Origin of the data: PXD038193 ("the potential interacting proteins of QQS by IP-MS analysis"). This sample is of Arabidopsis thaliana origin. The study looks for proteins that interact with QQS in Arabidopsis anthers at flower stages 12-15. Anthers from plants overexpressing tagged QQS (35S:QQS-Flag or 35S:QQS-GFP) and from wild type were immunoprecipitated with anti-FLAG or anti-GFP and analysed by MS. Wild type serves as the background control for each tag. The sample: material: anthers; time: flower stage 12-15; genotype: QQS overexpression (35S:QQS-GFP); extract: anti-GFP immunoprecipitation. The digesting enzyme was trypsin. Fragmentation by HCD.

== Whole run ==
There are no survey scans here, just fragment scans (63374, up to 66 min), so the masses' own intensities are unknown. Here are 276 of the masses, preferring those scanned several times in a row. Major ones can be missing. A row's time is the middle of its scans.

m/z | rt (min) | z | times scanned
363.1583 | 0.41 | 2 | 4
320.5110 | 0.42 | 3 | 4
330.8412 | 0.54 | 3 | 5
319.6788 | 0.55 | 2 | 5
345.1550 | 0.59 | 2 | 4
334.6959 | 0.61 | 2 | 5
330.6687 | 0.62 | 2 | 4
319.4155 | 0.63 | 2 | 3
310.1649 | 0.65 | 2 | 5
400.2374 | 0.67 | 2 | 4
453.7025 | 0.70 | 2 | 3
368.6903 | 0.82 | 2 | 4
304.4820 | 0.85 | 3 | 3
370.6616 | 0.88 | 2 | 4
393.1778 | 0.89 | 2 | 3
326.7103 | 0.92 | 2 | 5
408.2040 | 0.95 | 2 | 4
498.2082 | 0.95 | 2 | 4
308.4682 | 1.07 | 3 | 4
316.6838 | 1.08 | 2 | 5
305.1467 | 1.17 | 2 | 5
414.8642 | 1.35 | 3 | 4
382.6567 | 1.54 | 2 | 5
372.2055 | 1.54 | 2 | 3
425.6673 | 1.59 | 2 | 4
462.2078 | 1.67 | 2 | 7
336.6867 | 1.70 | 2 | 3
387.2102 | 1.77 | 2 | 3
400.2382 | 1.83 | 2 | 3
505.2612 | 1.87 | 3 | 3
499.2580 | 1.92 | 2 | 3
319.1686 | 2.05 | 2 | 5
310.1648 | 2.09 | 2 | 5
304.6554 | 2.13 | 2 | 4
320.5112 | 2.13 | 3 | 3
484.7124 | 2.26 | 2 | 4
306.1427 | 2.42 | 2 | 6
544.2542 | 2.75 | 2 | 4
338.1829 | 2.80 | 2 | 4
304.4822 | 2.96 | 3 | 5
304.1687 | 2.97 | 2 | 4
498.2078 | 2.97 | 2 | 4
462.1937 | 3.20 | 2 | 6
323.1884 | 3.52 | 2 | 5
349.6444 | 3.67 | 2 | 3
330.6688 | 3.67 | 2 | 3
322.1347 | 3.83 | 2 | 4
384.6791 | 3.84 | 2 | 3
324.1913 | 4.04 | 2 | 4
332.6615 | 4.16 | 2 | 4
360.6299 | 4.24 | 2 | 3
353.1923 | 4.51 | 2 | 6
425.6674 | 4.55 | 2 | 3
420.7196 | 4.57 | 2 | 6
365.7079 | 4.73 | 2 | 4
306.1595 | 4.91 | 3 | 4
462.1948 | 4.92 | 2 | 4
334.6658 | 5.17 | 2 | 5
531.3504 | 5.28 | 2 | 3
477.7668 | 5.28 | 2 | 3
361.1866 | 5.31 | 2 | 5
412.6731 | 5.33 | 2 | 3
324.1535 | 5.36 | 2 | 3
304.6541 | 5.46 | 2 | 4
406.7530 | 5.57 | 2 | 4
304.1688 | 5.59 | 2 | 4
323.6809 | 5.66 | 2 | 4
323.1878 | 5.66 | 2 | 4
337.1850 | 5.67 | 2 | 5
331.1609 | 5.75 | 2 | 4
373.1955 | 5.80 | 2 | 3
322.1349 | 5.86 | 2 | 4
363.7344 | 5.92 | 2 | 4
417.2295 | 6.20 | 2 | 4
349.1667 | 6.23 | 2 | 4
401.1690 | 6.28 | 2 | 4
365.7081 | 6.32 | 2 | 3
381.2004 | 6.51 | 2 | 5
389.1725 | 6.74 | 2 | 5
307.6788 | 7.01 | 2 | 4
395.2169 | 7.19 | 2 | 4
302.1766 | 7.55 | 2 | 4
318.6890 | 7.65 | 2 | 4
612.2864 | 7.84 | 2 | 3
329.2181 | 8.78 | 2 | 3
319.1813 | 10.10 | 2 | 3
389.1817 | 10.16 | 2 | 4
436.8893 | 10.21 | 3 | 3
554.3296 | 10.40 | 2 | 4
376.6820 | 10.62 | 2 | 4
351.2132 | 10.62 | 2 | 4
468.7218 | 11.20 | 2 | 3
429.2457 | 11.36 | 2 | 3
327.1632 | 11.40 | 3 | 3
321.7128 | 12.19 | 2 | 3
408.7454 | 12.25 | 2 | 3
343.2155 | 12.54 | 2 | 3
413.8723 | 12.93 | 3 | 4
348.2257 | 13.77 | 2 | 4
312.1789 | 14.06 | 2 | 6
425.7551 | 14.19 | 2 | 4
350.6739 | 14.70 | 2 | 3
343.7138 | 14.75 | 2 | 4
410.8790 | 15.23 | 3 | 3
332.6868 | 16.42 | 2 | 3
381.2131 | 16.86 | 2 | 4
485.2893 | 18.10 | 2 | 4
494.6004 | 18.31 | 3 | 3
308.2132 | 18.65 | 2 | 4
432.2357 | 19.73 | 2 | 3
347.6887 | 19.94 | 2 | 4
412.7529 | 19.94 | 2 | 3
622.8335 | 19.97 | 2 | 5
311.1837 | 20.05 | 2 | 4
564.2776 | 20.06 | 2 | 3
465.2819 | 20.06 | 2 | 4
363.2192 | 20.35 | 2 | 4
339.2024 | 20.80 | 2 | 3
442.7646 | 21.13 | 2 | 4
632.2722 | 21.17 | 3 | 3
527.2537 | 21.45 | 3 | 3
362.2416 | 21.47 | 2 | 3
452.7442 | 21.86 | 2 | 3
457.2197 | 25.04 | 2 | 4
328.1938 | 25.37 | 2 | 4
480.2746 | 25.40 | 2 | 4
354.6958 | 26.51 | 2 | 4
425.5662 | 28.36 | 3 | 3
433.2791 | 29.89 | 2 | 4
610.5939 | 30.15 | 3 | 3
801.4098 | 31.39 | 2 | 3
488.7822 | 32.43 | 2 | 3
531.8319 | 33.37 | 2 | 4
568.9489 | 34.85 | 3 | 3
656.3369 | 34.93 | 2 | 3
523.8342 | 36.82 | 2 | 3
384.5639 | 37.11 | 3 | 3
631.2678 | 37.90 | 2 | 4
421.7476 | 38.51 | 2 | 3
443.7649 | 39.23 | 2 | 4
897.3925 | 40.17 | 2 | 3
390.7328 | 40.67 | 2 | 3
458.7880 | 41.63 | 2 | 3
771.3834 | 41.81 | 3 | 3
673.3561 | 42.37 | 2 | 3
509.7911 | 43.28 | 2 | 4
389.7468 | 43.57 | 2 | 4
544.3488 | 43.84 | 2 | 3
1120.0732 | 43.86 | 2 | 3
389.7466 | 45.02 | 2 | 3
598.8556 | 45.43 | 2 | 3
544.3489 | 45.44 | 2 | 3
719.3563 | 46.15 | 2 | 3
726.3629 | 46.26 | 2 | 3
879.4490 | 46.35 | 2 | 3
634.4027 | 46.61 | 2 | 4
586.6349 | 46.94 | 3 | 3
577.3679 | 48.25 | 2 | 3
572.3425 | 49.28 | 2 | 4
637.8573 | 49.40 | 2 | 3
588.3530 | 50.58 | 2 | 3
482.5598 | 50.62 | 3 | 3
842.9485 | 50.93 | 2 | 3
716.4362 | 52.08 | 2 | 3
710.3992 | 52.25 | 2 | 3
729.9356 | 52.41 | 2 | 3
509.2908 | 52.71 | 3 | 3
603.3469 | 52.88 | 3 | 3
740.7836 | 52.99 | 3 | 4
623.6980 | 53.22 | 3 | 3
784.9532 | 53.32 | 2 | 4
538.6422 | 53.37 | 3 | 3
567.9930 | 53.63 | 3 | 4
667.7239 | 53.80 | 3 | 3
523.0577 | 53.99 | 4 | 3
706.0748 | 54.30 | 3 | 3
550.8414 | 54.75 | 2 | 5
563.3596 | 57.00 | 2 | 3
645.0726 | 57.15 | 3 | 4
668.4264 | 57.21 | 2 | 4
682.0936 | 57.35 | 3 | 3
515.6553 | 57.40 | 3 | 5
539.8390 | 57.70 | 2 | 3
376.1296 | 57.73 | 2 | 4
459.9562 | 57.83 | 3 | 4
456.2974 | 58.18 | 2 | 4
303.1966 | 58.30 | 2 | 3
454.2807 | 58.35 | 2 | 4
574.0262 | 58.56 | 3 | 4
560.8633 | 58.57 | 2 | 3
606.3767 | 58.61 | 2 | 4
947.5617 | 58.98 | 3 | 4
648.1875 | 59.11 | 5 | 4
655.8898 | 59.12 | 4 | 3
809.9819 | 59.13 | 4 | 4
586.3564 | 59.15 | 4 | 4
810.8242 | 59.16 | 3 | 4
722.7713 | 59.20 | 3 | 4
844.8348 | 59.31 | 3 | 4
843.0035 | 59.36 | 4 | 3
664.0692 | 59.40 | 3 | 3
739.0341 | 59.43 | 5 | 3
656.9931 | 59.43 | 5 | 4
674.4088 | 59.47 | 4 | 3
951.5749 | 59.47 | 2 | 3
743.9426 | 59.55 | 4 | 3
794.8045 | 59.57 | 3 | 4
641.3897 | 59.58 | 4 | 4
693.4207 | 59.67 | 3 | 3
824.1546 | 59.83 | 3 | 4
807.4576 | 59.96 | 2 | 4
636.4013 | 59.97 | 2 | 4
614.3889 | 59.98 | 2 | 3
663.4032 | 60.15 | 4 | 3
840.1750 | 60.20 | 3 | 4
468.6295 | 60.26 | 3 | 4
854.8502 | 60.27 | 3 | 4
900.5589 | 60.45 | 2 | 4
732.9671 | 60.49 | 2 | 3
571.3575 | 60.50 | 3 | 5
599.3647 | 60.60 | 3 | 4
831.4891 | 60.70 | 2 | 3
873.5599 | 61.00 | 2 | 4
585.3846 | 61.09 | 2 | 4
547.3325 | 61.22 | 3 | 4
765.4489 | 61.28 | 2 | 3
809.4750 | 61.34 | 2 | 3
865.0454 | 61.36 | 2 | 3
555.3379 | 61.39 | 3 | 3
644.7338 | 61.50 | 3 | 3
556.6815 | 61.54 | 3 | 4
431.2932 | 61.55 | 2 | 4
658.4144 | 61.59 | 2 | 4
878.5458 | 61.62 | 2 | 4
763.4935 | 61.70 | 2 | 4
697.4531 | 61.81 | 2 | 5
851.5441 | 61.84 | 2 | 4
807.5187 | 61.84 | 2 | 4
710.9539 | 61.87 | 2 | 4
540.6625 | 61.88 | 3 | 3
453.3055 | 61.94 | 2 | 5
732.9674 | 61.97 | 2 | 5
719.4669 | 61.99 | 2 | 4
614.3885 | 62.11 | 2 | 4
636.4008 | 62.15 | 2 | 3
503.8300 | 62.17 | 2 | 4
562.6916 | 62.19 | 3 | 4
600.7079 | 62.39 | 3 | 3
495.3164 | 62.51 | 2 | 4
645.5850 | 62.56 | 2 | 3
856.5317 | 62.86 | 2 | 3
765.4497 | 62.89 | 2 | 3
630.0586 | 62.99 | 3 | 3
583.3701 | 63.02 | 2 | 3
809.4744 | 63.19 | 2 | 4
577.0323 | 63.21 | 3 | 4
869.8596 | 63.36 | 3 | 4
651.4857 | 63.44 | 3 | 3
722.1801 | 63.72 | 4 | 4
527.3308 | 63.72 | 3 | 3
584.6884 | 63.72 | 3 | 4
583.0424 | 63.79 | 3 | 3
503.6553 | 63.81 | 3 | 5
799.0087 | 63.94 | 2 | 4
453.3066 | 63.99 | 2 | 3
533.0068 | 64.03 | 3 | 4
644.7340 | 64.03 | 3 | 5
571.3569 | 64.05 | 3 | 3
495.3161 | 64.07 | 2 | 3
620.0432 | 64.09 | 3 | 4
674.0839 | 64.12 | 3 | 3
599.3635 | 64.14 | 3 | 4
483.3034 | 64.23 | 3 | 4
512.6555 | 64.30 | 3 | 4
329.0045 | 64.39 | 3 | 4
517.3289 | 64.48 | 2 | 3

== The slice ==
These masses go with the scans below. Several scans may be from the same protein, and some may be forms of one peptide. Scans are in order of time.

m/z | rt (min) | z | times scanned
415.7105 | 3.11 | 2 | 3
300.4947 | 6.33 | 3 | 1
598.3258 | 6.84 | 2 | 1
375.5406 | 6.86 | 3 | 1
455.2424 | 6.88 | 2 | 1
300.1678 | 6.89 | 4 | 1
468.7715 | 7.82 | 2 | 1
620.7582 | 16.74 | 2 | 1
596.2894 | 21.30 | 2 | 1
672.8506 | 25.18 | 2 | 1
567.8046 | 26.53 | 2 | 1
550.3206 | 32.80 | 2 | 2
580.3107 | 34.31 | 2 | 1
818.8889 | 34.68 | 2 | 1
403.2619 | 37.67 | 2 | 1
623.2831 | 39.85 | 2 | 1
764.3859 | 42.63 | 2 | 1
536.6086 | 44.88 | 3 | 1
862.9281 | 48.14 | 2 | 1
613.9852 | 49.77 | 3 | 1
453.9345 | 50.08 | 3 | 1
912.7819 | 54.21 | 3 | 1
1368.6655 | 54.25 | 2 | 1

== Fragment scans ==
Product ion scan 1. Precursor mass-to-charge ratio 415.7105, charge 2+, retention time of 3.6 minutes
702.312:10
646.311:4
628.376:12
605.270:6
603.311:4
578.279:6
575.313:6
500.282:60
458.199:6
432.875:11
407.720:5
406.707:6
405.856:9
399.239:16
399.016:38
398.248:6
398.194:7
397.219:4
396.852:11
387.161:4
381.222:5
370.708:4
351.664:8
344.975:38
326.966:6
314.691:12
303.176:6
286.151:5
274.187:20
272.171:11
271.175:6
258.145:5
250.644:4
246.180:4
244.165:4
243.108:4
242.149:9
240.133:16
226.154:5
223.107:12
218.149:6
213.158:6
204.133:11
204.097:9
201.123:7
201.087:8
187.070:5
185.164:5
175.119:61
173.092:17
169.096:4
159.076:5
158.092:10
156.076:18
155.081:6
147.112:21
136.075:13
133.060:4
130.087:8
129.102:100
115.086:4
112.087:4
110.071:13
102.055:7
Proposed peptide: KPFAGSSH
Reliability: 90%
Could also be: none
Source protein: Small ribosomal subunit protein uS12y (RPS23B, P49201)
Assignments:
- 110.071: imm. H
- 156.076: y1
- 226.154: b2
- 243.108: y2
- 286.151: b6-NH3 2+
- 351.664: y7 2+
- 387.161: y4
- 406.707: p-H2O 2+
- 458.199: y5
- 605.270: y6
- 702.312: y7

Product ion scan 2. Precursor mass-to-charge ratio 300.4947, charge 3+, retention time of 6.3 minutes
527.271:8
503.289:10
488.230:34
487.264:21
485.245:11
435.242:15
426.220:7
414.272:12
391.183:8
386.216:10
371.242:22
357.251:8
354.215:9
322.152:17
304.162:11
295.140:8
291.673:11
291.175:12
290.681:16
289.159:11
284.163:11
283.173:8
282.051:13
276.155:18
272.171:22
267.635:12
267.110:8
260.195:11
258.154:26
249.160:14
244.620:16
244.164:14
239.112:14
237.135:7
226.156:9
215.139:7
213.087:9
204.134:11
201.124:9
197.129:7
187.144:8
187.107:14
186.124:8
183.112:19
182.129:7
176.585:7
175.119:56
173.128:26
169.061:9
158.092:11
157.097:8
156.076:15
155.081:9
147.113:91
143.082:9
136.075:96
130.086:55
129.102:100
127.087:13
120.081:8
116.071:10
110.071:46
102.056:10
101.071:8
Proposed peptide: ASLTTHGGR
Reliability: 55%
Could also be: other 45%
Source protein: Gibberellin-regulated protein 1 (GASA1, P46689) (or a close relative), if the peptide is right
Assignments:
- 110.071: imm. H
- 158.092: y1-NH3
- 175.119: y1
- 244.164: a3
- 289.159: y3
- 426.220: y4
- 527.271: y5

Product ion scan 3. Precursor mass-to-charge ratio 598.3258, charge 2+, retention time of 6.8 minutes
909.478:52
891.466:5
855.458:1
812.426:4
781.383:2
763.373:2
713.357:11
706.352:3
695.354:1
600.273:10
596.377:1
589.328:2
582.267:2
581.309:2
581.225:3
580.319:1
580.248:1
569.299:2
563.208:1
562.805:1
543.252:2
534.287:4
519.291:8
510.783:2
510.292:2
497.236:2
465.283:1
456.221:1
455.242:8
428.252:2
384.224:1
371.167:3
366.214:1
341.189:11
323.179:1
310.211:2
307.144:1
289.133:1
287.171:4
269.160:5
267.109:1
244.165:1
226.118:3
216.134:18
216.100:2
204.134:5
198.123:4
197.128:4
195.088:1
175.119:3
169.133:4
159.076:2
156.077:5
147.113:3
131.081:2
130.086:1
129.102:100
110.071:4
Proposed peptide: ASKPVLGSDHGK
Reliability: 99%
Could also be: none
Source protein: Jacalin-related lectin 35 (JAL35, O04309)
Assignments:
- 110.071: imm. H
- 129.102: y1-H2O
- 130.086: y1-NH3
- 131.081: a2
- 147.113: y1
- 159.076: b2
- 169.133: int. PV-CO
- 195.088: int. HG
- 197.128: int. PV
- 198.123: int. SK-H2O
- 204.134: y2
- 216.134: int. SK
- 269.160: b3-H2O
- 287.171: b3
- 310.211: int. PVL
- 341.189: y3
- 366.214: b4-H2O
- 384.224: b4
- 455.242: y9 2+
- 456.221: y4
- 465.283: b5-H2O
- 519.291: y10 2+
- 543.252: y5
- 562.805: y11 2+
- 582.267: y6-H2O
- 596.377: b6
- 600.273: y6
- 713.357: y7
- 812.426: y8
- 855.458: b9
- 891.466: y9-H2O
- 909.478: y9

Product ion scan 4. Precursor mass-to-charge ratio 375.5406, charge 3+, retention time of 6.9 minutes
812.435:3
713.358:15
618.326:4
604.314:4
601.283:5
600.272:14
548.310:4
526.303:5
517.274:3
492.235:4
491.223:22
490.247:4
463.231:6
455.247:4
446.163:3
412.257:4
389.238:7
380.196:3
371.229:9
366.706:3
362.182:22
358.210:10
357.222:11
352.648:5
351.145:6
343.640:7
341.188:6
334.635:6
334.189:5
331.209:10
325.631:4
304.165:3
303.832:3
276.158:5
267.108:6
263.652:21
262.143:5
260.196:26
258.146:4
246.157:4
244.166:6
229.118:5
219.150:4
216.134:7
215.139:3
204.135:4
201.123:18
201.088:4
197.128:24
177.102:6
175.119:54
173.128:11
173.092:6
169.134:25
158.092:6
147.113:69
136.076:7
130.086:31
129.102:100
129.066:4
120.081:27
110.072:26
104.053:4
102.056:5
Against scan 3, the neutral mass is about 71.04 Da lighter. Recurring here: scan 3's y1, y2, y3, y6, y7, y8 and y9 2+. Shifted by that mass: that scan's b3 to 216.134 (b2 here).
Proposed peptide: SKPVLGSDHGK
Reliability: 99%
Could also be: none
Source protein: Jacalin-related lectin 35 (JAL35, O04309)
Assignments:
- 110.072: imm. H
- 129.102: y1-H2O
- 130.086: y1-NH3
- 147.113: y1
- 204.135: y2
- 216.134: b2
- 258.146: int. LGS
- 303.832: y9 3+
- 304.165: y9 3+ 13C
- 341.188: y3
- 412.257: b4
- 455.247: y9 2+
- 600.272: y6
- 713.358: y7
- 812.435: y8

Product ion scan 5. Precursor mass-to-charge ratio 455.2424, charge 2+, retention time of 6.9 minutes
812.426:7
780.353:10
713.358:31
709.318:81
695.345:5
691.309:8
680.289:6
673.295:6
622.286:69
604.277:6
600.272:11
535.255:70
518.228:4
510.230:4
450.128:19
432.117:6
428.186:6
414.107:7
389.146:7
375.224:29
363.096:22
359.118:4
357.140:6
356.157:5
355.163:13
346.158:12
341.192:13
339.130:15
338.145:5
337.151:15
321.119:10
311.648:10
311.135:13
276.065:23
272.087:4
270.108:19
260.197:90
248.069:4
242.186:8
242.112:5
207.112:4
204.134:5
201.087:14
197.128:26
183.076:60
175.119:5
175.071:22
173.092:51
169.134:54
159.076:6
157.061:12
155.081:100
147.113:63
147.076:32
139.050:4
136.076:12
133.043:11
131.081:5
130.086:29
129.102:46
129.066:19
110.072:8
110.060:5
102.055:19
Against scan 4, the neutral mass is about 215.13 Da lighter. Shared peaks include scan 4's y1, y2, y3, y6, y7 and y8. Moved by the same mass: scan 4's b4 to 197.128 (b2 here).
Proposed peptide: PVLGSDHGK
Reliability: 99%
Could also be: none
Source protein: Jacalin-related lectin 35 (JAL35, O04309)
Assignments:
- 110.072: imm. H
- 129.102: y1-H2O
- 130.086: y1-NH3
- 147.113: y1
- 169.134: a2
- 197.128: b2
- 204.134: y2
- 341.192: y3
- 600.272: y6
- 695.345: y7-H2O
- 713.358: y7
- 812.426: y8

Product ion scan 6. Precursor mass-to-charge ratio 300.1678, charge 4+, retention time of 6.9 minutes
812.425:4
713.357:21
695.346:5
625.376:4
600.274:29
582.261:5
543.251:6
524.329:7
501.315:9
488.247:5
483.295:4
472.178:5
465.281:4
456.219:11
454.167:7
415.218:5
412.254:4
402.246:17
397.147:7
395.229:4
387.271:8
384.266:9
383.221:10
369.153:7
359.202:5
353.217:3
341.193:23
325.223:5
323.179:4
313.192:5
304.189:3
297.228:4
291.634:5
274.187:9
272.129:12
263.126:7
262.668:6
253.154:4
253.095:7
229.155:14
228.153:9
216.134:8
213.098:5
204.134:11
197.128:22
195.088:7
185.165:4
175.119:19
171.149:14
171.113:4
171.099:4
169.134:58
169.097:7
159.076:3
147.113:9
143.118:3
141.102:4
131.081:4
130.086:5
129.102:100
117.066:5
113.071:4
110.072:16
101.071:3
Proposed peptide: ASKPVLGSDHGK selected as M+2
Reliability: 99%
Could also be: none
Source protein: Jacalin-related lectin 35 (JAL35, O04309)
Assignments:
- 110.072: imm. H
- 129.102: y1-H2O
- 130.086: y1-NH3
- 131.081: a2
- 147.113: y1
- 159.076: b2
- 171.099: y3 2+
- 204.134: y2
- 263.126: y5-H2O 2+
- 272.129: y5 2+
- 291.634: y6-H2O 2+
- 325.223: int. KPV
- 341.193: y3
- 397.147: int. GSDH
- 412.254: int. SKPV
- 456.219: y4
- 465.281: b5-H2O
- 483.295: b5
- 488.247: b10-NH3 2+
- 543.251: y5
- 582.261: y6-H2O
- 600.274: y6
- 695.346: y7-H2O
- 713.357: y7
- 812.425: y8

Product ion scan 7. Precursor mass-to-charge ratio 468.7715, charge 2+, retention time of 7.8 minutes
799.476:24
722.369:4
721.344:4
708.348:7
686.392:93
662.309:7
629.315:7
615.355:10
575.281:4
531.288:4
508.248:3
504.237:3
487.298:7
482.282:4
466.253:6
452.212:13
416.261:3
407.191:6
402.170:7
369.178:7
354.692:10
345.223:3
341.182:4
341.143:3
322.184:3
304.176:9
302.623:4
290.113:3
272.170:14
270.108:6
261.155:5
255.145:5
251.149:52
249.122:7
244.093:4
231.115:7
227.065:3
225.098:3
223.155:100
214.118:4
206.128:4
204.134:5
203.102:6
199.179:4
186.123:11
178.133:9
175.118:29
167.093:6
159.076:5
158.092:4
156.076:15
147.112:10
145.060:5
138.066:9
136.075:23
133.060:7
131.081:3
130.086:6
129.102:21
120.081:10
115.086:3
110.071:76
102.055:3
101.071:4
Proposed peptide: HIAQAAAVR
Reliability: 99%
Could also be: none
Source protein: Diacylglycerol kinase 3 (DGK3, Q8VZG1)
Assignments:
- 101.071: imm. Q
- 110.071: imm. H
- 158.092: y1-NH3
- 175.118: y1
- 214.118: int. AAA
- 223.155: a2
- 251.149: b2
- 304.176: b3-H2O
- 322.184: b3
- 345.223: y3
- 416.261: y4
- 487.298: y5
- 615.355: y6
- 686.392: y7
- 799.476: y8

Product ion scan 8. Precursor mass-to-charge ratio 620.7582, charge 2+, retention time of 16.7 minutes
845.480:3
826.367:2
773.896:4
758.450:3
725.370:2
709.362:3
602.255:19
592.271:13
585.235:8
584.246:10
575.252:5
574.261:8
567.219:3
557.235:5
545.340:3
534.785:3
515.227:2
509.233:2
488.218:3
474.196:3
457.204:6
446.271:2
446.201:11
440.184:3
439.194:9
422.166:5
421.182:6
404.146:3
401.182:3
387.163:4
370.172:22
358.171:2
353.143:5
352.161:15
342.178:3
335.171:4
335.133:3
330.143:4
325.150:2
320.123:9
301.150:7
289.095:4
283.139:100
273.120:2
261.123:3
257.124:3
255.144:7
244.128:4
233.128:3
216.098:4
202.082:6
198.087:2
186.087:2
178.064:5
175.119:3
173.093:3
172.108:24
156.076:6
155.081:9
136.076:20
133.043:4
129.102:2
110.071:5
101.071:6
Proposed peptide: unknown

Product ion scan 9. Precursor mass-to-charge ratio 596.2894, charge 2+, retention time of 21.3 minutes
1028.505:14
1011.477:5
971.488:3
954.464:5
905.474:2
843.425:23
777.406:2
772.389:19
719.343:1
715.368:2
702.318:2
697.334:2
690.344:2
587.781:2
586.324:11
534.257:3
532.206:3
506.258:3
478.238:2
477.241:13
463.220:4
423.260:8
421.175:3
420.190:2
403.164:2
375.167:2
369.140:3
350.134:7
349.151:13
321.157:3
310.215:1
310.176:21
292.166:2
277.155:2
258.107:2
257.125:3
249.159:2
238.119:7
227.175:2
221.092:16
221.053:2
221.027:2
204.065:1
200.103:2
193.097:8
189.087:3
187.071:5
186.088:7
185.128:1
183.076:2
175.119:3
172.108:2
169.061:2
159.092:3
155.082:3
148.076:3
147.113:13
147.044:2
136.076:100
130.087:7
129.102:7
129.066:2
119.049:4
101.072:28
Proposed peptide: YGQAGEYLYK
Reliability: 99%
Could also be: none
Source protein: Jacalin-related lectin 35 (JAL35, O04309)
Assignments:
- 101.072: imm. Q
- 129.066: int. AG
- 129.102: y1-H2O
- 130.087: y1-NH3
- 136.076: imm. Y
- 147.113: y1
- 169.061: int. GE-H2O
- 172.108: int. QA-CO
- 186.088: int. GQ
- 187.071: int. GE
- 193.097: a2
- 200.103: int. QA
- 221.092: b2
- 249.159: int. YL-CO
- 257.125: int. GQA
- 258.107: int. AGE
- 277.155: int. YL
- 292.166: y2-H2O
- 310.176: y2
- 321.157: a3
- 349.151: b3
- 350.134: int. GEY
- 403.164: b4-NH3
- 420.190: b4
- 421.175: int. AGEY
- 423.260: y3
- 463.220: int. GEYL
- 477.241: y8-H2O 2+
- 586.324: y4
- 587.781: p-NH3 2+
- 715.368: y5
- 772.389: y6
- 843.425: y7
- 954.464: y8-NH3
- 971.488: y8
- 1011.477: y9-NH3
- 1028.505: y9

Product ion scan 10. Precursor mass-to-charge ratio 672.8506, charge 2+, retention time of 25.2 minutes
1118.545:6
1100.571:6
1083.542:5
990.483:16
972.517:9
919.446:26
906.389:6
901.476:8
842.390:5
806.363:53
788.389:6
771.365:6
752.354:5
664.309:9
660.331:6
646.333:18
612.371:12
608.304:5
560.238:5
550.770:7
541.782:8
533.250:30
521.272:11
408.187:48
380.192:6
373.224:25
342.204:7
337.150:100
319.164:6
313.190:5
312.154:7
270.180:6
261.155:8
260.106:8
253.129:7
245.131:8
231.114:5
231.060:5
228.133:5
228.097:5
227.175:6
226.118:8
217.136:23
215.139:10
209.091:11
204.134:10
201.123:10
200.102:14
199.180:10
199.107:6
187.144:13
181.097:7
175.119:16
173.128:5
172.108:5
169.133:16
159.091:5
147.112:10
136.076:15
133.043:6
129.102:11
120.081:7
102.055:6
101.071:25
Proposed peptide: IMQALQNNLDGK
Reliability: 90%
Could also be: none
Source protein: Exocyst complex component EXO70A1 (EXO70A1, Q9LZD3)
Assignments:
- 101.071: imm. Q
- 129.102: y1-H2O
- 147.112: y1
- 204.134: y2
- 217.136: a2
- 245.131: b2
- 319.164: y3
- 541.782: y10-H2O 2+
- 660.331: y6
- 771.365: y7-NH3
- 788.389: y7
- 901.476: y8
- 972.517: y9
- 1083.542: y10-NH3
- 1100.571: y10
Likely interfering peptide: EPQALC(+57.02)IC(+57.02)PTR/2 at m/z 672.82, with y1 175.119, y4 533.250, y5 646.333, y6 806.363, y7 919.446, y8 990.483, y9 1118.545

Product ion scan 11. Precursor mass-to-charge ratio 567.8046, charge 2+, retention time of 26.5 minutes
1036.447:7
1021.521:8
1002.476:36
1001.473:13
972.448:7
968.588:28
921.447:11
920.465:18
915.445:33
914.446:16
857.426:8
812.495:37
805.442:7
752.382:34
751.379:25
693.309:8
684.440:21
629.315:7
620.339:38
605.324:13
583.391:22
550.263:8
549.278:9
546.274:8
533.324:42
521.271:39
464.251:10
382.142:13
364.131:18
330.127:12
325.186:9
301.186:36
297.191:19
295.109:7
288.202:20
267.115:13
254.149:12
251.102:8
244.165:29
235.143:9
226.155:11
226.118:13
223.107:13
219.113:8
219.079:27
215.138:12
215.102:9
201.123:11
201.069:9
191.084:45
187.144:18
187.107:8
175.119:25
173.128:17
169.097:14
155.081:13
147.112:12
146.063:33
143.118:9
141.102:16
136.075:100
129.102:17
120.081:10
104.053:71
Proposed peptide: LTDSLTTDLR
Reliability: 90%
Could also be: none
Source protein: Exosome complex exonuclease RRP44 homolog A (RRP44A, Q9SHL7)
Assignments:
- 175.119: y1
- 187.144: a2
- 215.138: b2
- 288.202: y2
- 605.324: y5
- 805.442: y7
- 920.465: y8
- 1021.521: y9

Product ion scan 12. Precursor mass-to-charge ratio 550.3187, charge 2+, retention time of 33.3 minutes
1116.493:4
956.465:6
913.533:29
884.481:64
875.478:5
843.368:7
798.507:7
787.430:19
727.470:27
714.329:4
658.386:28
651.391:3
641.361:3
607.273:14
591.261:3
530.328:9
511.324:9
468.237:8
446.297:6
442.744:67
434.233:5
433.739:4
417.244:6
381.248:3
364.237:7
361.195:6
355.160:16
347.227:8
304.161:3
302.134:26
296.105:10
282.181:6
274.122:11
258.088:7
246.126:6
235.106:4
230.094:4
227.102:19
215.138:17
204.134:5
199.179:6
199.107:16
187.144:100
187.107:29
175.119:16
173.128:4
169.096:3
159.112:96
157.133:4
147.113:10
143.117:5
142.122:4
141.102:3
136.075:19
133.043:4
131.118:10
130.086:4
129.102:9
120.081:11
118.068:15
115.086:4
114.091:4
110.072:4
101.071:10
Proposed peptide: SVDAPAIVSLK
Reliability: 90%
Could also be: none
Source protein: Jacalin-related lectin 35 (JAL35, O04309)
Assignments:
- 129.102: y1-H2O
- 130.086: y1-NH3
- 147.113: y1
- 159.112: a2
- 169.096: b2-H2O
- 187.107: b2
- 282.181: int. PAI
- 302.134: b3
- 347.227: y3
- 355.160: b4-H2O
- 364.237: y7 2+
- 381.248: int. PAIV
- 446.297: y4
- 727.470: y7
- 798.507: y8
- 913.533: y9

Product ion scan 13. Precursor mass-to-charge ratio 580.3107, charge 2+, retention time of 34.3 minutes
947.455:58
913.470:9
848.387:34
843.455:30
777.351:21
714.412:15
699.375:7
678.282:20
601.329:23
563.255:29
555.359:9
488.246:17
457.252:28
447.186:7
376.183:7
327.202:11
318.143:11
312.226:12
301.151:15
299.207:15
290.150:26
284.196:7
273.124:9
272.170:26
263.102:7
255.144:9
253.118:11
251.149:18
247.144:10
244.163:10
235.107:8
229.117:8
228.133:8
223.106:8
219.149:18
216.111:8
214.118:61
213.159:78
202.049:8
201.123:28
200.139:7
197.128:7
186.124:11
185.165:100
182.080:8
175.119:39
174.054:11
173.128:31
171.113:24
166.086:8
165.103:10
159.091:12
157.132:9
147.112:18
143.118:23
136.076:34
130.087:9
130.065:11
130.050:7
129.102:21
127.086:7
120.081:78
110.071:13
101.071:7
Proposed peptide: IVVAVDSWDR
Reliability: 99%
Could also be: none
Source protein: Exosome complex exonuclease RRP44 homolog A (RRP44A, Q9SHL7)
Assignments:
- 159.091: imm. W
- 175.119: y1
- 185.165: a2
- 213.159: b2
- 312.226: b3
- 563.255: y4
- 678.282: y5
- 777.351: y6
- 848.387: y7
- 947.455: y8

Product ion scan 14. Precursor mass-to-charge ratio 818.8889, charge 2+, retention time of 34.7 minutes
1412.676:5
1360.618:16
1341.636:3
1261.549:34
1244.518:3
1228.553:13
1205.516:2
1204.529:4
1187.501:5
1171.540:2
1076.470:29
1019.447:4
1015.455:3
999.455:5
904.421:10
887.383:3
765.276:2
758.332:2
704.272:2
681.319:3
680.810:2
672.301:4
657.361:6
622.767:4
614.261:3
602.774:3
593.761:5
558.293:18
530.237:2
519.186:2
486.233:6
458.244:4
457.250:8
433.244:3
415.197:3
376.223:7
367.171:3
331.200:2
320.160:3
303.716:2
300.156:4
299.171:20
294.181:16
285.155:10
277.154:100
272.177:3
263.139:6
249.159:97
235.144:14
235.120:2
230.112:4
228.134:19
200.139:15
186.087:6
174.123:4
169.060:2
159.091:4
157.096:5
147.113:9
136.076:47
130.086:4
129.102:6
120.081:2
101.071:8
Proposed peptide: IYVGQGDSC(+57.02)VTYFK
Reliability: 99%
Could also be: none
Source protein: Jacalin-related lectin 35 (JAL35, O04309)
Assignments:
- 101.071: imm. Q
- 120.081: imm. F
- 129.102: y1-H2O
- 130.086: y1-NH3
- 136.076: imm. Y
- 147.113: y1
- 157.096: int. VG
- 186.087: int. GQ
- 235.144: int. YV-CO
- 249.159: a2
- 263.139: int. YV
- 277.154: b2
- 285.155: int. VGQ
- 294.181: y2
- 320.160: int. YVG
- 376.223: b3
- 433.244: b4
- 558.293: y4
- 593.761: y10-H2O 2+
- 602.774: y10 2+
- 622.767: y11-NH3 2+
- 657.361: y5
- 672.301: y12-NH3 2+
- 680.810: y12 2+
- 904.421: y7
- 1019.447: y8
- 1076.470: y9
- 1187.501: y10-NH3
- 1204.529: y10
- 1244.518: y11-NH3
- 1261.549: y11
- 1360.618: y12

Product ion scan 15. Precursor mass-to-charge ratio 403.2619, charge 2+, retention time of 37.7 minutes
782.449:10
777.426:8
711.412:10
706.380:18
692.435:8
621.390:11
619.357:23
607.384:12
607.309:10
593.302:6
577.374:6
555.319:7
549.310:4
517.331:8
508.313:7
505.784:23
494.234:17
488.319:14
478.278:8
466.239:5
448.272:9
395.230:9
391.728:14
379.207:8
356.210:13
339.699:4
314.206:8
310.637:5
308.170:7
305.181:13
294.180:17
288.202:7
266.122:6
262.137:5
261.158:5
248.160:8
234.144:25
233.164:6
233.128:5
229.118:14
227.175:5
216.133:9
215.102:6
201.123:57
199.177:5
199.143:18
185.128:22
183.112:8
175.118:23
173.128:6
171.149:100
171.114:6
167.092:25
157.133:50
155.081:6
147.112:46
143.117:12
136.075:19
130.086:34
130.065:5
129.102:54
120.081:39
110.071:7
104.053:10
Proposed peptide: LAILFTK
Reliability: 50%
Could also be: LALIFTK 50%
Source protein: Sulfite exporter TauE/SafE family protein 5 (At4g21250, F4JIP9) (or a close relative)
Assignments for the leading candidate:
- 120.081: imm. F
- 129.102: y1-H2O
- 130.086: y1-NH3
- 147.112: y1
- 157.133: a2
- 185.128: b2
- 248.160: y2
- 395.230: y3
- 508.313: y4
- 621.390: y5
- 692.435: y6

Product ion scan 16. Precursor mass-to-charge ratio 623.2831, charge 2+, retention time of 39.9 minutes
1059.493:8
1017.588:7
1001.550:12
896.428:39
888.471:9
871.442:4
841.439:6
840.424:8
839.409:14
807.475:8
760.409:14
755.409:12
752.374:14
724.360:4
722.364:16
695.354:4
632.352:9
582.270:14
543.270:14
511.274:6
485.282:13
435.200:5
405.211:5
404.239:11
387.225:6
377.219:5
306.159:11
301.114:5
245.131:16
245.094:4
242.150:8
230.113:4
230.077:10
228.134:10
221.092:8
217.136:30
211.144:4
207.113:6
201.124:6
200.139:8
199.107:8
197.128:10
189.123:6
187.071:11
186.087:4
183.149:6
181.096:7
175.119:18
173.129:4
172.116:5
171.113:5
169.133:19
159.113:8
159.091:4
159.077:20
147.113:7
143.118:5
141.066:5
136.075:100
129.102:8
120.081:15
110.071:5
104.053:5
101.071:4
Proposed peptide: DAYGSGLFEMR
Reliability: 99%
Could also be: none
Source protein: Xyloglucan endotransglucosylase/hydrolase protein 3 (XTH3, Q9LJR7)
Assignments:
- 104.053: imm. M
- 120.081: imm. F
- 136.075: imm. Y
- 143.118: int. GL-CO
- 159.077: a2
- 171.113: int. GL
- 175.119: y1
- 187.071: b2
- 221.092: int. YG
- 306.159: y2
- 405.211: int. SGLF
- 435.200: y3
- 582.270: y4
- 695.354: y5
- 752.374: y6
- 839.409: y7
- 896.428: y8
- 1059.493: y9

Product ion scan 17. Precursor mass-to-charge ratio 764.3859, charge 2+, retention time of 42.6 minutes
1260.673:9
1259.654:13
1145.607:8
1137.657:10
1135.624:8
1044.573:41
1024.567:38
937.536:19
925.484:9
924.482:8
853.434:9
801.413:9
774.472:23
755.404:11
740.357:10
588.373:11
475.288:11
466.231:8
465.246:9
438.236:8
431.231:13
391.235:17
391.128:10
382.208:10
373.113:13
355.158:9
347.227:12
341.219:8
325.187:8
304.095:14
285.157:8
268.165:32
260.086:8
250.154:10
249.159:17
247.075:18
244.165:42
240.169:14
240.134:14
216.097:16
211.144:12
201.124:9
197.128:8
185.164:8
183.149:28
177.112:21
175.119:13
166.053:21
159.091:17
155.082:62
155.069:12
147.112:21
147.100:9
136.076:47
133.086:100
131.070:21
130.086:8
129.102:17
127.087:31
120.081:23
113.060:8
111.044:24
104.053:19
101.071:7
Proposed peptide: MDGSLSYSVLQTVK
Reliability: 90%
Could also be: none
Source protein: Exosome complex exonuclease RRP44 homolog A (RRP44A, Q9SHL7)
Assignments:
- 101.071: imm. Q
- 104.053: imm. M
- 129.102: y1-H2O
- 130.086: y1-NH3
- 136.076: imm. Y
- 147.112: y1
- 247.075: b2
- 260.086: int. DGS
- 304.095: b3
- 341.219: int. VLQ
- 347.227: y3
- 373.113: b4-H2O
- 391.128: b4
- 475.288: y4
- 588.373: y5
- 774.472: y7
- 937.536: y8
- 1024.567: y9
- 1137.657: y10

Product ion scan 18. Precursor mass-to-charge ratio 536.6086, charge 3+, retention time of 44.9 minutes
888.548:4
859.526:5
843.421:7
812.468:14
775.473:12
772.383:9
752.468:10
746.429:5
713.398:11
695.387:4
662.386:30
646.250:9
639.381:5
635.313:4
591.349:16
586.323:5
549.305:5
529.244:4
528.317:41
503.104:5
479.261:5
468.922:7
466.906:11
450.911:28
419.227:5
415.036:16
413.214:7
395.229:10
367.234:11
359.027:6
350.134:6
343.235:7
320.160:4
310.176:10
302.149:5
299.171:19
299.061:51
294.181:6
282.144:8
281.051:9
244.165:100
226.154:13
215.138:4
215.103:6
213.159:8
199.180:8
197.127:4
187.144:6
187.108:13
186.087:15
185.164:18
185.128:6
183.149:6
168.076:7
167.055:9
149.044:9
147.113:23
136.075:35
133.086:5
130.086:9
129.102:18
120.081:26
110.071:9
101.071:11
Compared with scan 9, the neutral mass is about 416.24 Da heavier. Recurring here: that scan's y1, y2, y4, y6 and y7.
Proposed peptide: IVGFYGQAGEYLYK
Reliability: 90%
Could also be: none
Source protein: Jacalin-related lectin 35 (JAL35, O04309)
Assignments:
- 101.071: imm. Q
- 120.081: imm. F
- 129.102: y1-H2O
- 130.086: y1-NH3
- 136.075: imm. Y
- 147.113: y1
- 185.164: a2
- 213.159: b2
- 310.176: y2
- 413.214: y7-H2O 2+
- 586.323: y4
- 772.383: y6
- 843.421: y7

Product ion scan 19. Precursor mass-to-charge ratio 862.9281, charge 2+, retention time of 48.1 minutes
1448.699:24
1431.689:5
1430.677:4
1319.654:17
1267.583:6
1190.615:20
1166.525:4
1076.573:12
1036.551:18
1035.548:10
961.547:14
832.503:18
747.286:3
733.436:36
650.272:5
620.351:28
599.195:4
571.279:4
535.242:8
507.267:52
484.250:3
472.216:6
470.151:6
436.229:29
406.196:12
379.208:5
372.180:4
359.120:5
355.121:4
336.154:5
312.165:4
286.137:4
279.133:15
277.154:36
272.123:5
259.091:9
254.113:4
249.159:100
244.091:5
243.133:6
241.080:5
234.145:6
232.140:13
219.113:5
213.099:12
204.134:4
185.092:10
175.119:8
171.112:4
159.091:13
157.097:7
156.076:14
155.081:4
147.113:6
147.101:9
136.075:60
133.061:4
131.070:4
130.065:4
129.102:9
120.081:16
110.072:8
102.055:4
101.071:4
Proposed peptide: YIEENDEVLIAGFGR
Reliability: 99%
Could also be: none
Source protein: Small ribosomal subunit protein uS12y (RPS23B, P49201) (or a close relative)
Assignments:
- 102.055: imm. E
- 120.081: imm. F
- 136.075: imm. Y
- 175.119: y1
- 232.140: y2
- 241.080: int. EE-H2O
- 243.133: int. IE
- 244.091: int. EN
- 249.159: a2
- 259.091: int. EE
- 277.154: b2
- 359.120: int. END
- 379.208: y3
- 406.196: b3
- 436.229: y4
- 507.267: y5
- 535.242: b4
- 620.351: y6
- 733.436: y7
- 747.286: b6-NH3
- 832.503: y8
- 961.547: y9
- 1076.573: y10
- 1190.615: y11
- 1319.654: y12
- 1430.677: y13-H2O
- 1431.689: y13-H2O 13C
- 1448.699: y13

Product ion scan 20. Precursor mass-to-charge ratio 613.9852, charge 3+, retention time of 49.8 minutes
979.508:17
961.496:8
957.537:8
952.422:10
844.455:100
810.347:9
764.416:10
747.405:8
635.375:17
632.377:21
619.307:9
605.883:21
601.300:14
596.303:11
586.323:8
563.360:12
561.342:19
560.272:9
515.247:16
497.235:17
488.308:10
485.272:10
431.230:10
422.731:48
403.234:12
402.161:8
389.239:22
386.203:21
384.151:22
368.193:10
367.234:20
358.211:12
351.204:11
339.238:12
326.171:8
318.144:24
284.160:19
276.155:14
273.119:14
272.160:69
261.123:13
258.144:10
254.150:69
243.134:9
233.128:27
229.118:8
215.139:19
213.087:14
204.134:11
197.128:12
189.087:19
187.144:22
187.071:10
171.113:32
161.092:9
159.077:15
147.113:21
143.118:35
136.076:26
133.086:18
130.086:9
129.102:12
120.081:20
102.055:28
Proposed peptide: TSIPYGLEGGTEFVLEK
Reliability: 99%
Could also be: none
Source protein: Jacalin-related lectin 35 (JAL35, O04309)
Assignments:
- 102.055: imm. E
- 120.081: imm. F
- 129.102: y1-H2O
- 130.086: y1-NH3
- 136.076: imm. Y
- 147.113: y1
- 161.092: a2
- 189.087: b2
- 258.144: y2-H2O
- 276.155: y2
- 284.160: b3-H2O
- 318.144: int. PYG
- 389.239: y3
- 431.230: int. IPYG
- 488.308: y4
- 560.272: int. PYGLE
- 601.300: b6-H2O
- 619.307: b6
- 635.375: y5
- 764.416: y6
- 961.496: y9-H2O
- 979.508: y9
Likely interfering peptide: GITLPDAPIFGK/2 at m/z 614.85, with b2 171.113, y2 204.134, b3 272.160, y3 351.204, y5 561.342, y6 632.377, y7 747.405, y8 844.455, y9 957.537

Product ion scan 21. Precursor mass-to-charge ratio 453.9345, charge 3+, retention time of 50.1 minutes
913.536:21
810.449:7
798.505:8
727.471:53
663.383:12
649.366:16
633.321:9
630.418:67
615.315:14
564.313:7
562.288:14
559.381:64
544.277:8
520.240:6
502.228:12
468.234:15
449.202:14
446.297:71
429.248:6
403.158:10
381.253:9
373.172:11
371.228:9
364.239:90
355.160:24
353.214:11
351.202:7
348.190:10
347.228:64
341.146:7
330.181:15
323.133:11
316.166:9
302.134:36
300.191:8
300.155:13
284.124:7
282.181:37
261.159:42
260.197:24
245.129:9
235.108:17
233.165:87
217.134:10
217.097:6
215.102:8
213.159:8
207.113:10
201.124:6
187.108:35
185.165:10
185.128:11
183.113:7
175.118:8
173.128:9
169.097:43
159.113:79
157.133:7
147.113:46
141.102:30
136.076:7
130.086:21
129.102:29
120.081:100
Compared with scan 12, this peptide measures about 260.16 Da heavier. Recurring here: scan 12's y1, y3, y4, y7, y7 2+, y8 and y9. Shifted by that mass: that scan's b3 to 562.288 (b5 here).
Proposed peptide: IFSVDAPAIVSLK
Reliability: 99%
Could also be: none
Source protein: Jacalin-related lectin 35 (JAL35, O04309)
Assignments:
- 120.081: imm. F
- 129.102: y1-H2O
- 130.086: y1-NH3
- 141.102: int. AP-CO
- 147.113: y1
- 157.133: int. AI-CO
- 159.113: int. SV-CO
- 169.097: int. AP
- 173.128: int. SL-CO
- 183.113: int. SL-H2O
- 185.128: int. AI
- 185.165: int. IV-CO
- 187.108: int. SV
- 201.124: int. SL
- 207.113: int. FS-CO
- 213.159: int. IV
- 215.102: int. VD
- 217.097: int. FS-H2O
- 233.165: a2
- 235.108: int. FS
- 260.197: y2
- 261.159: b2
- 282.181: int. PAI
- 284.124: int. DAP
- 300.191: int. IVS
- 302.134: int. SVD
- 330.181: b3-H2O
- 347.228: y3
- 348.190: b3
- 355.160: int. DAPA
- 364.239: y7 2+
- 371.228: int. AIVS
- 373.172: int. SVDA
- 429.248: b4-H2O
- 446.297: y4
- 449.202: int. FSVD
- 544.277: b5-H2O
- 559.381: y5
- 562.288: b5
- 615.315: b6-H2O
- 630.418: y6
- 633.321: b6
- 727.471: y7
- 798.505: y8
- 913.536: y9

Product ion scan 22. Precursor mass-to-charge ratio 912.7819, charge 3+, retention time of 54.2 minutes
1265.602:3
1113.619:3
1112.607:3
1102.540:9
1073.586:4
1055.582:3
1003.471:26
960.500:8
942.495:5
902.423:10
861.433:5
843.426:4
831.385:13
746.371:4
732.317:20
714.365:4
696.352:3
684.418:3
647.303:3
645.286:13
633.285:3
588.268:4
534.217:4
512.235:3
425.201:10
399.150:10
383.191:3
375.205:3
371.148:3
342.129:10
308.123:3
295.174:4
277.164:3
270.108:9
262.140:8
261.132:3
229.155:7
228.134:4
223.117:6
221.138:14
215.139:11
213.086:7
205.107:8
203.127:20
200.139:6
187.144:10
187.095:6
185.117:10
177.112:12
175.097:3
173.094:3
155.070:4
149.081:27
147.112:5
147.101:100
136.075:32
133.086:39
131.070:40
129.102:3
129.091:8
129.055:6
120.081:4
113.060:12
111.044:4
Proposed peptide: TLLGAEEFVLGPDEYVTAVSGYYDK
Reliability: 99%
Could also be: none
Source protein: Jacalin-related lectin 35 (JAL35, O04309)
Assignments:
- 120.081: imm. F
- 129.102: y1-H2O
- 136.075: imm. Y
- 147.112: y1
- 187.144: a2
- 215.139: b2
- 262.140: y2
- 270.108: int. GPD
- 308.123: int. SGY
- 342.129: int. PDE
- 383.191: int. LGPD
- 399.150: int. GPDE
- 425.201: y3
- 588.268: y4
- 645.286: y5
- 696.352: b7-H2O
- 714.365: b7
- 732.317: y6
- 831.385: y7
- 843.426: b8-H2O
- 861.433: b8
- 902.423: y8
- 942.495: b9-H2O
- 960.500: b9
- 1003.471: y9
- 1055.582: b10-H2O
- 1073.586: b10
- 1102.540: y10
- 1265.602: y11

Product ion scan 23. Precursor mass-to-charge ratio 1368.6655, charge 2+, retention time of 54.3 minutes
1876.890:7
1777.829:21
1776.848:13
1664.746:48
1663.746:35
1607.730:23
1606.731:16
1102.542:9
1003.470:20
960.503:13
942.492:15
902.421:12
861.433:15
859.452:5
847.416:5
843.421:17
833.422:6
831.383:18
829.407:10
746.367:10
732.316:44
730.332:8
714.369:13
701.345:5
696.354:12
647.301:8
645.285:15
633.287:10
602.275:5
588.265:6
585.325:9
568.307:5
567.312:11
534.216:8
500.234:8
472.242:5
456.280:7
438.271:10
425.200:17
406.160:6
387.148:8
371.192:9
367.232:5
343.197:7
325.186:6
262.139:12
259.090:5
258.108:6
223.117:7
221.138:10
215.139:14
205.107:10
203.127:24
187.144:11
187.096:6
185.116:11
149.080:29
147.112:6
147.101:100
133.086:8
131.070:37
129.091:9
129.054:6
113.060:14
The same neutral mass as scan 22, at another charge and at about the same time. Shared peaks include that scan's y3, y4, y5, y6, y7, y8, y9 and y10.
Proposed peptide: TLLGAEEFVLGPDEYVTAVSGYYDK
Reliability: 99%
Could also be: none
Source protein: Jacalin-related lectin 35 (JAL35, O04309)
Assignments:
- 147.112: y1
- 187.144: a2
- 215.139: b2
- 258.108: int. GAE
- 259.090: int. EE
- 262.139: y2
- 367.232: b4-H2O
- 371.192: int. LGAE
- 387.148: int. GAEE
- 406.160: int. EEF
- 425.200: y3
- 438.271: b5-H2O
- 456.280: b5
- 567.312: b6-H2O
- 585.325: b6
- 588.265: y4
- 645.285: y5
- 696.354: b7-H2O
- 714.369: b7
- 732.316: y6
- 831.383: y7
- 843.421: b8-H2O
- 861.433: b8
- 902.421: y8
- 942.492: b9-H2O
- 960.503: b9
- 1003.470: y9
- 1102.542: y10
- 1606.731: y14
- 1607.730: y14 13C
- 1663.746: y15
- 1664.746: y15 13C
- 1776.848: y16

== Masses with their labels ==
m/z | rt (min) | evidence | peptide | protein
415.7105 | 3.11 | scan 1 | KPFAGSSH | RPS23B
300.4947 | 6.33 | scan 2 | ASLTTHGGR (uncertain) | GASA1 (or a close relative), if the peptide is right
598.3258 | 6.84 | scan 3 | ASKPVLGSDHGK | JAL35
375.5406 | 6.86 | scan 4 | SKPVLGSDHGK | JAL35
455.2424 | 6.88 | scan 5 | PVLGSDHGK | JAL35
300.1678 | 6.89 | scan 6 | ASKPVLGSDHGK selected as M+2 | JAL35
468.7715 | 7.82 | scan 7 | HIAQAAAVR | DGK3
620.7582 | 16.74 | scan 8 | unlabelled | -
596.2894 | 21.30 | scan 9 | YGQAGEYLYK | JAL35
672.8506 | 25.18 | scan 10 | IMQALQNNLDGK | EXO70A1
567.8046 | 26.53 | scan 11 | LTDSLTTDLR | RRP44A
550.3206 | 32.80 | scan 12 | SVDAPAIVSLK | JAL35
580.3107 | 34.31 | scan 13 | IVVAVDSWDR | RRP44A
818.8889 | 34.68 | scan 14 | IYVGQGDSC(+57.02)VTYFK | JAL35
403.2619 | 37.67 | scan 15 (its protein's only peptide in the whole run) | LAILFTK (I or L uncertain) | At4g21250 (or a close relative) (rests on one peptide)
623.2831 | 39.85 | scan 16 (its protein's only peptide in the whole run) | DAYGSGLFEMR | XTH3 (rests on one peptide)
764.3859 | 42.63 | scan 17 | MDGSLSYSVLQTVK | RRP44A
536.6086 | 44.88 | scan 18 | IVGFYGQAGEYLYK | JAL35
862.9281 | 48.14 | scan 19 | YIEENDEVLIAGFGR | RPS23B (or a close relative)
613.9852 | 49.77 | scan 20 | TSIPYGLEGGTEFVLEK | JAL35
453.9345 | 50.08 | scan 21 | IFSVDAPAIVSLK | JAL35
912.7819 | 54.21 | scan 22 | TLLGAEEFVLGPDEYVTAVSGYYDK | JAL35
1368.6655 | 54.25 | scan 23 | TLLGAEEFVLGPDEYVTAVSGYYDK | JAL35

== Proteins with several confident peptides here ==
- Scans 1 and 19: 2 peptides of Small ribosomal subunit protein uS12y (RPS23B, P49201). These scans cover residues 38-45 and 92-106 of its 142 residues. 1 of the peptides could also come from a close relative.
- Scans 3, 4, 5, 6, 9, 12, 14, 18, 20, 21, 22 and 23: 10 peptides of Jacalin-related lectin 35 (JAL35, O04309). These scans cover residues 331-344, 350-361, 363-400, 407-423 and 428-441 of its 451 residues.
- Scans 11, 13 and 17: 3 peptides of Exosome complex exonuclease RRP44 homolog A (RRP44A, Q9SHL7). These scans cover residues 398-407, 604-613 and 900-913 of its 933 residues.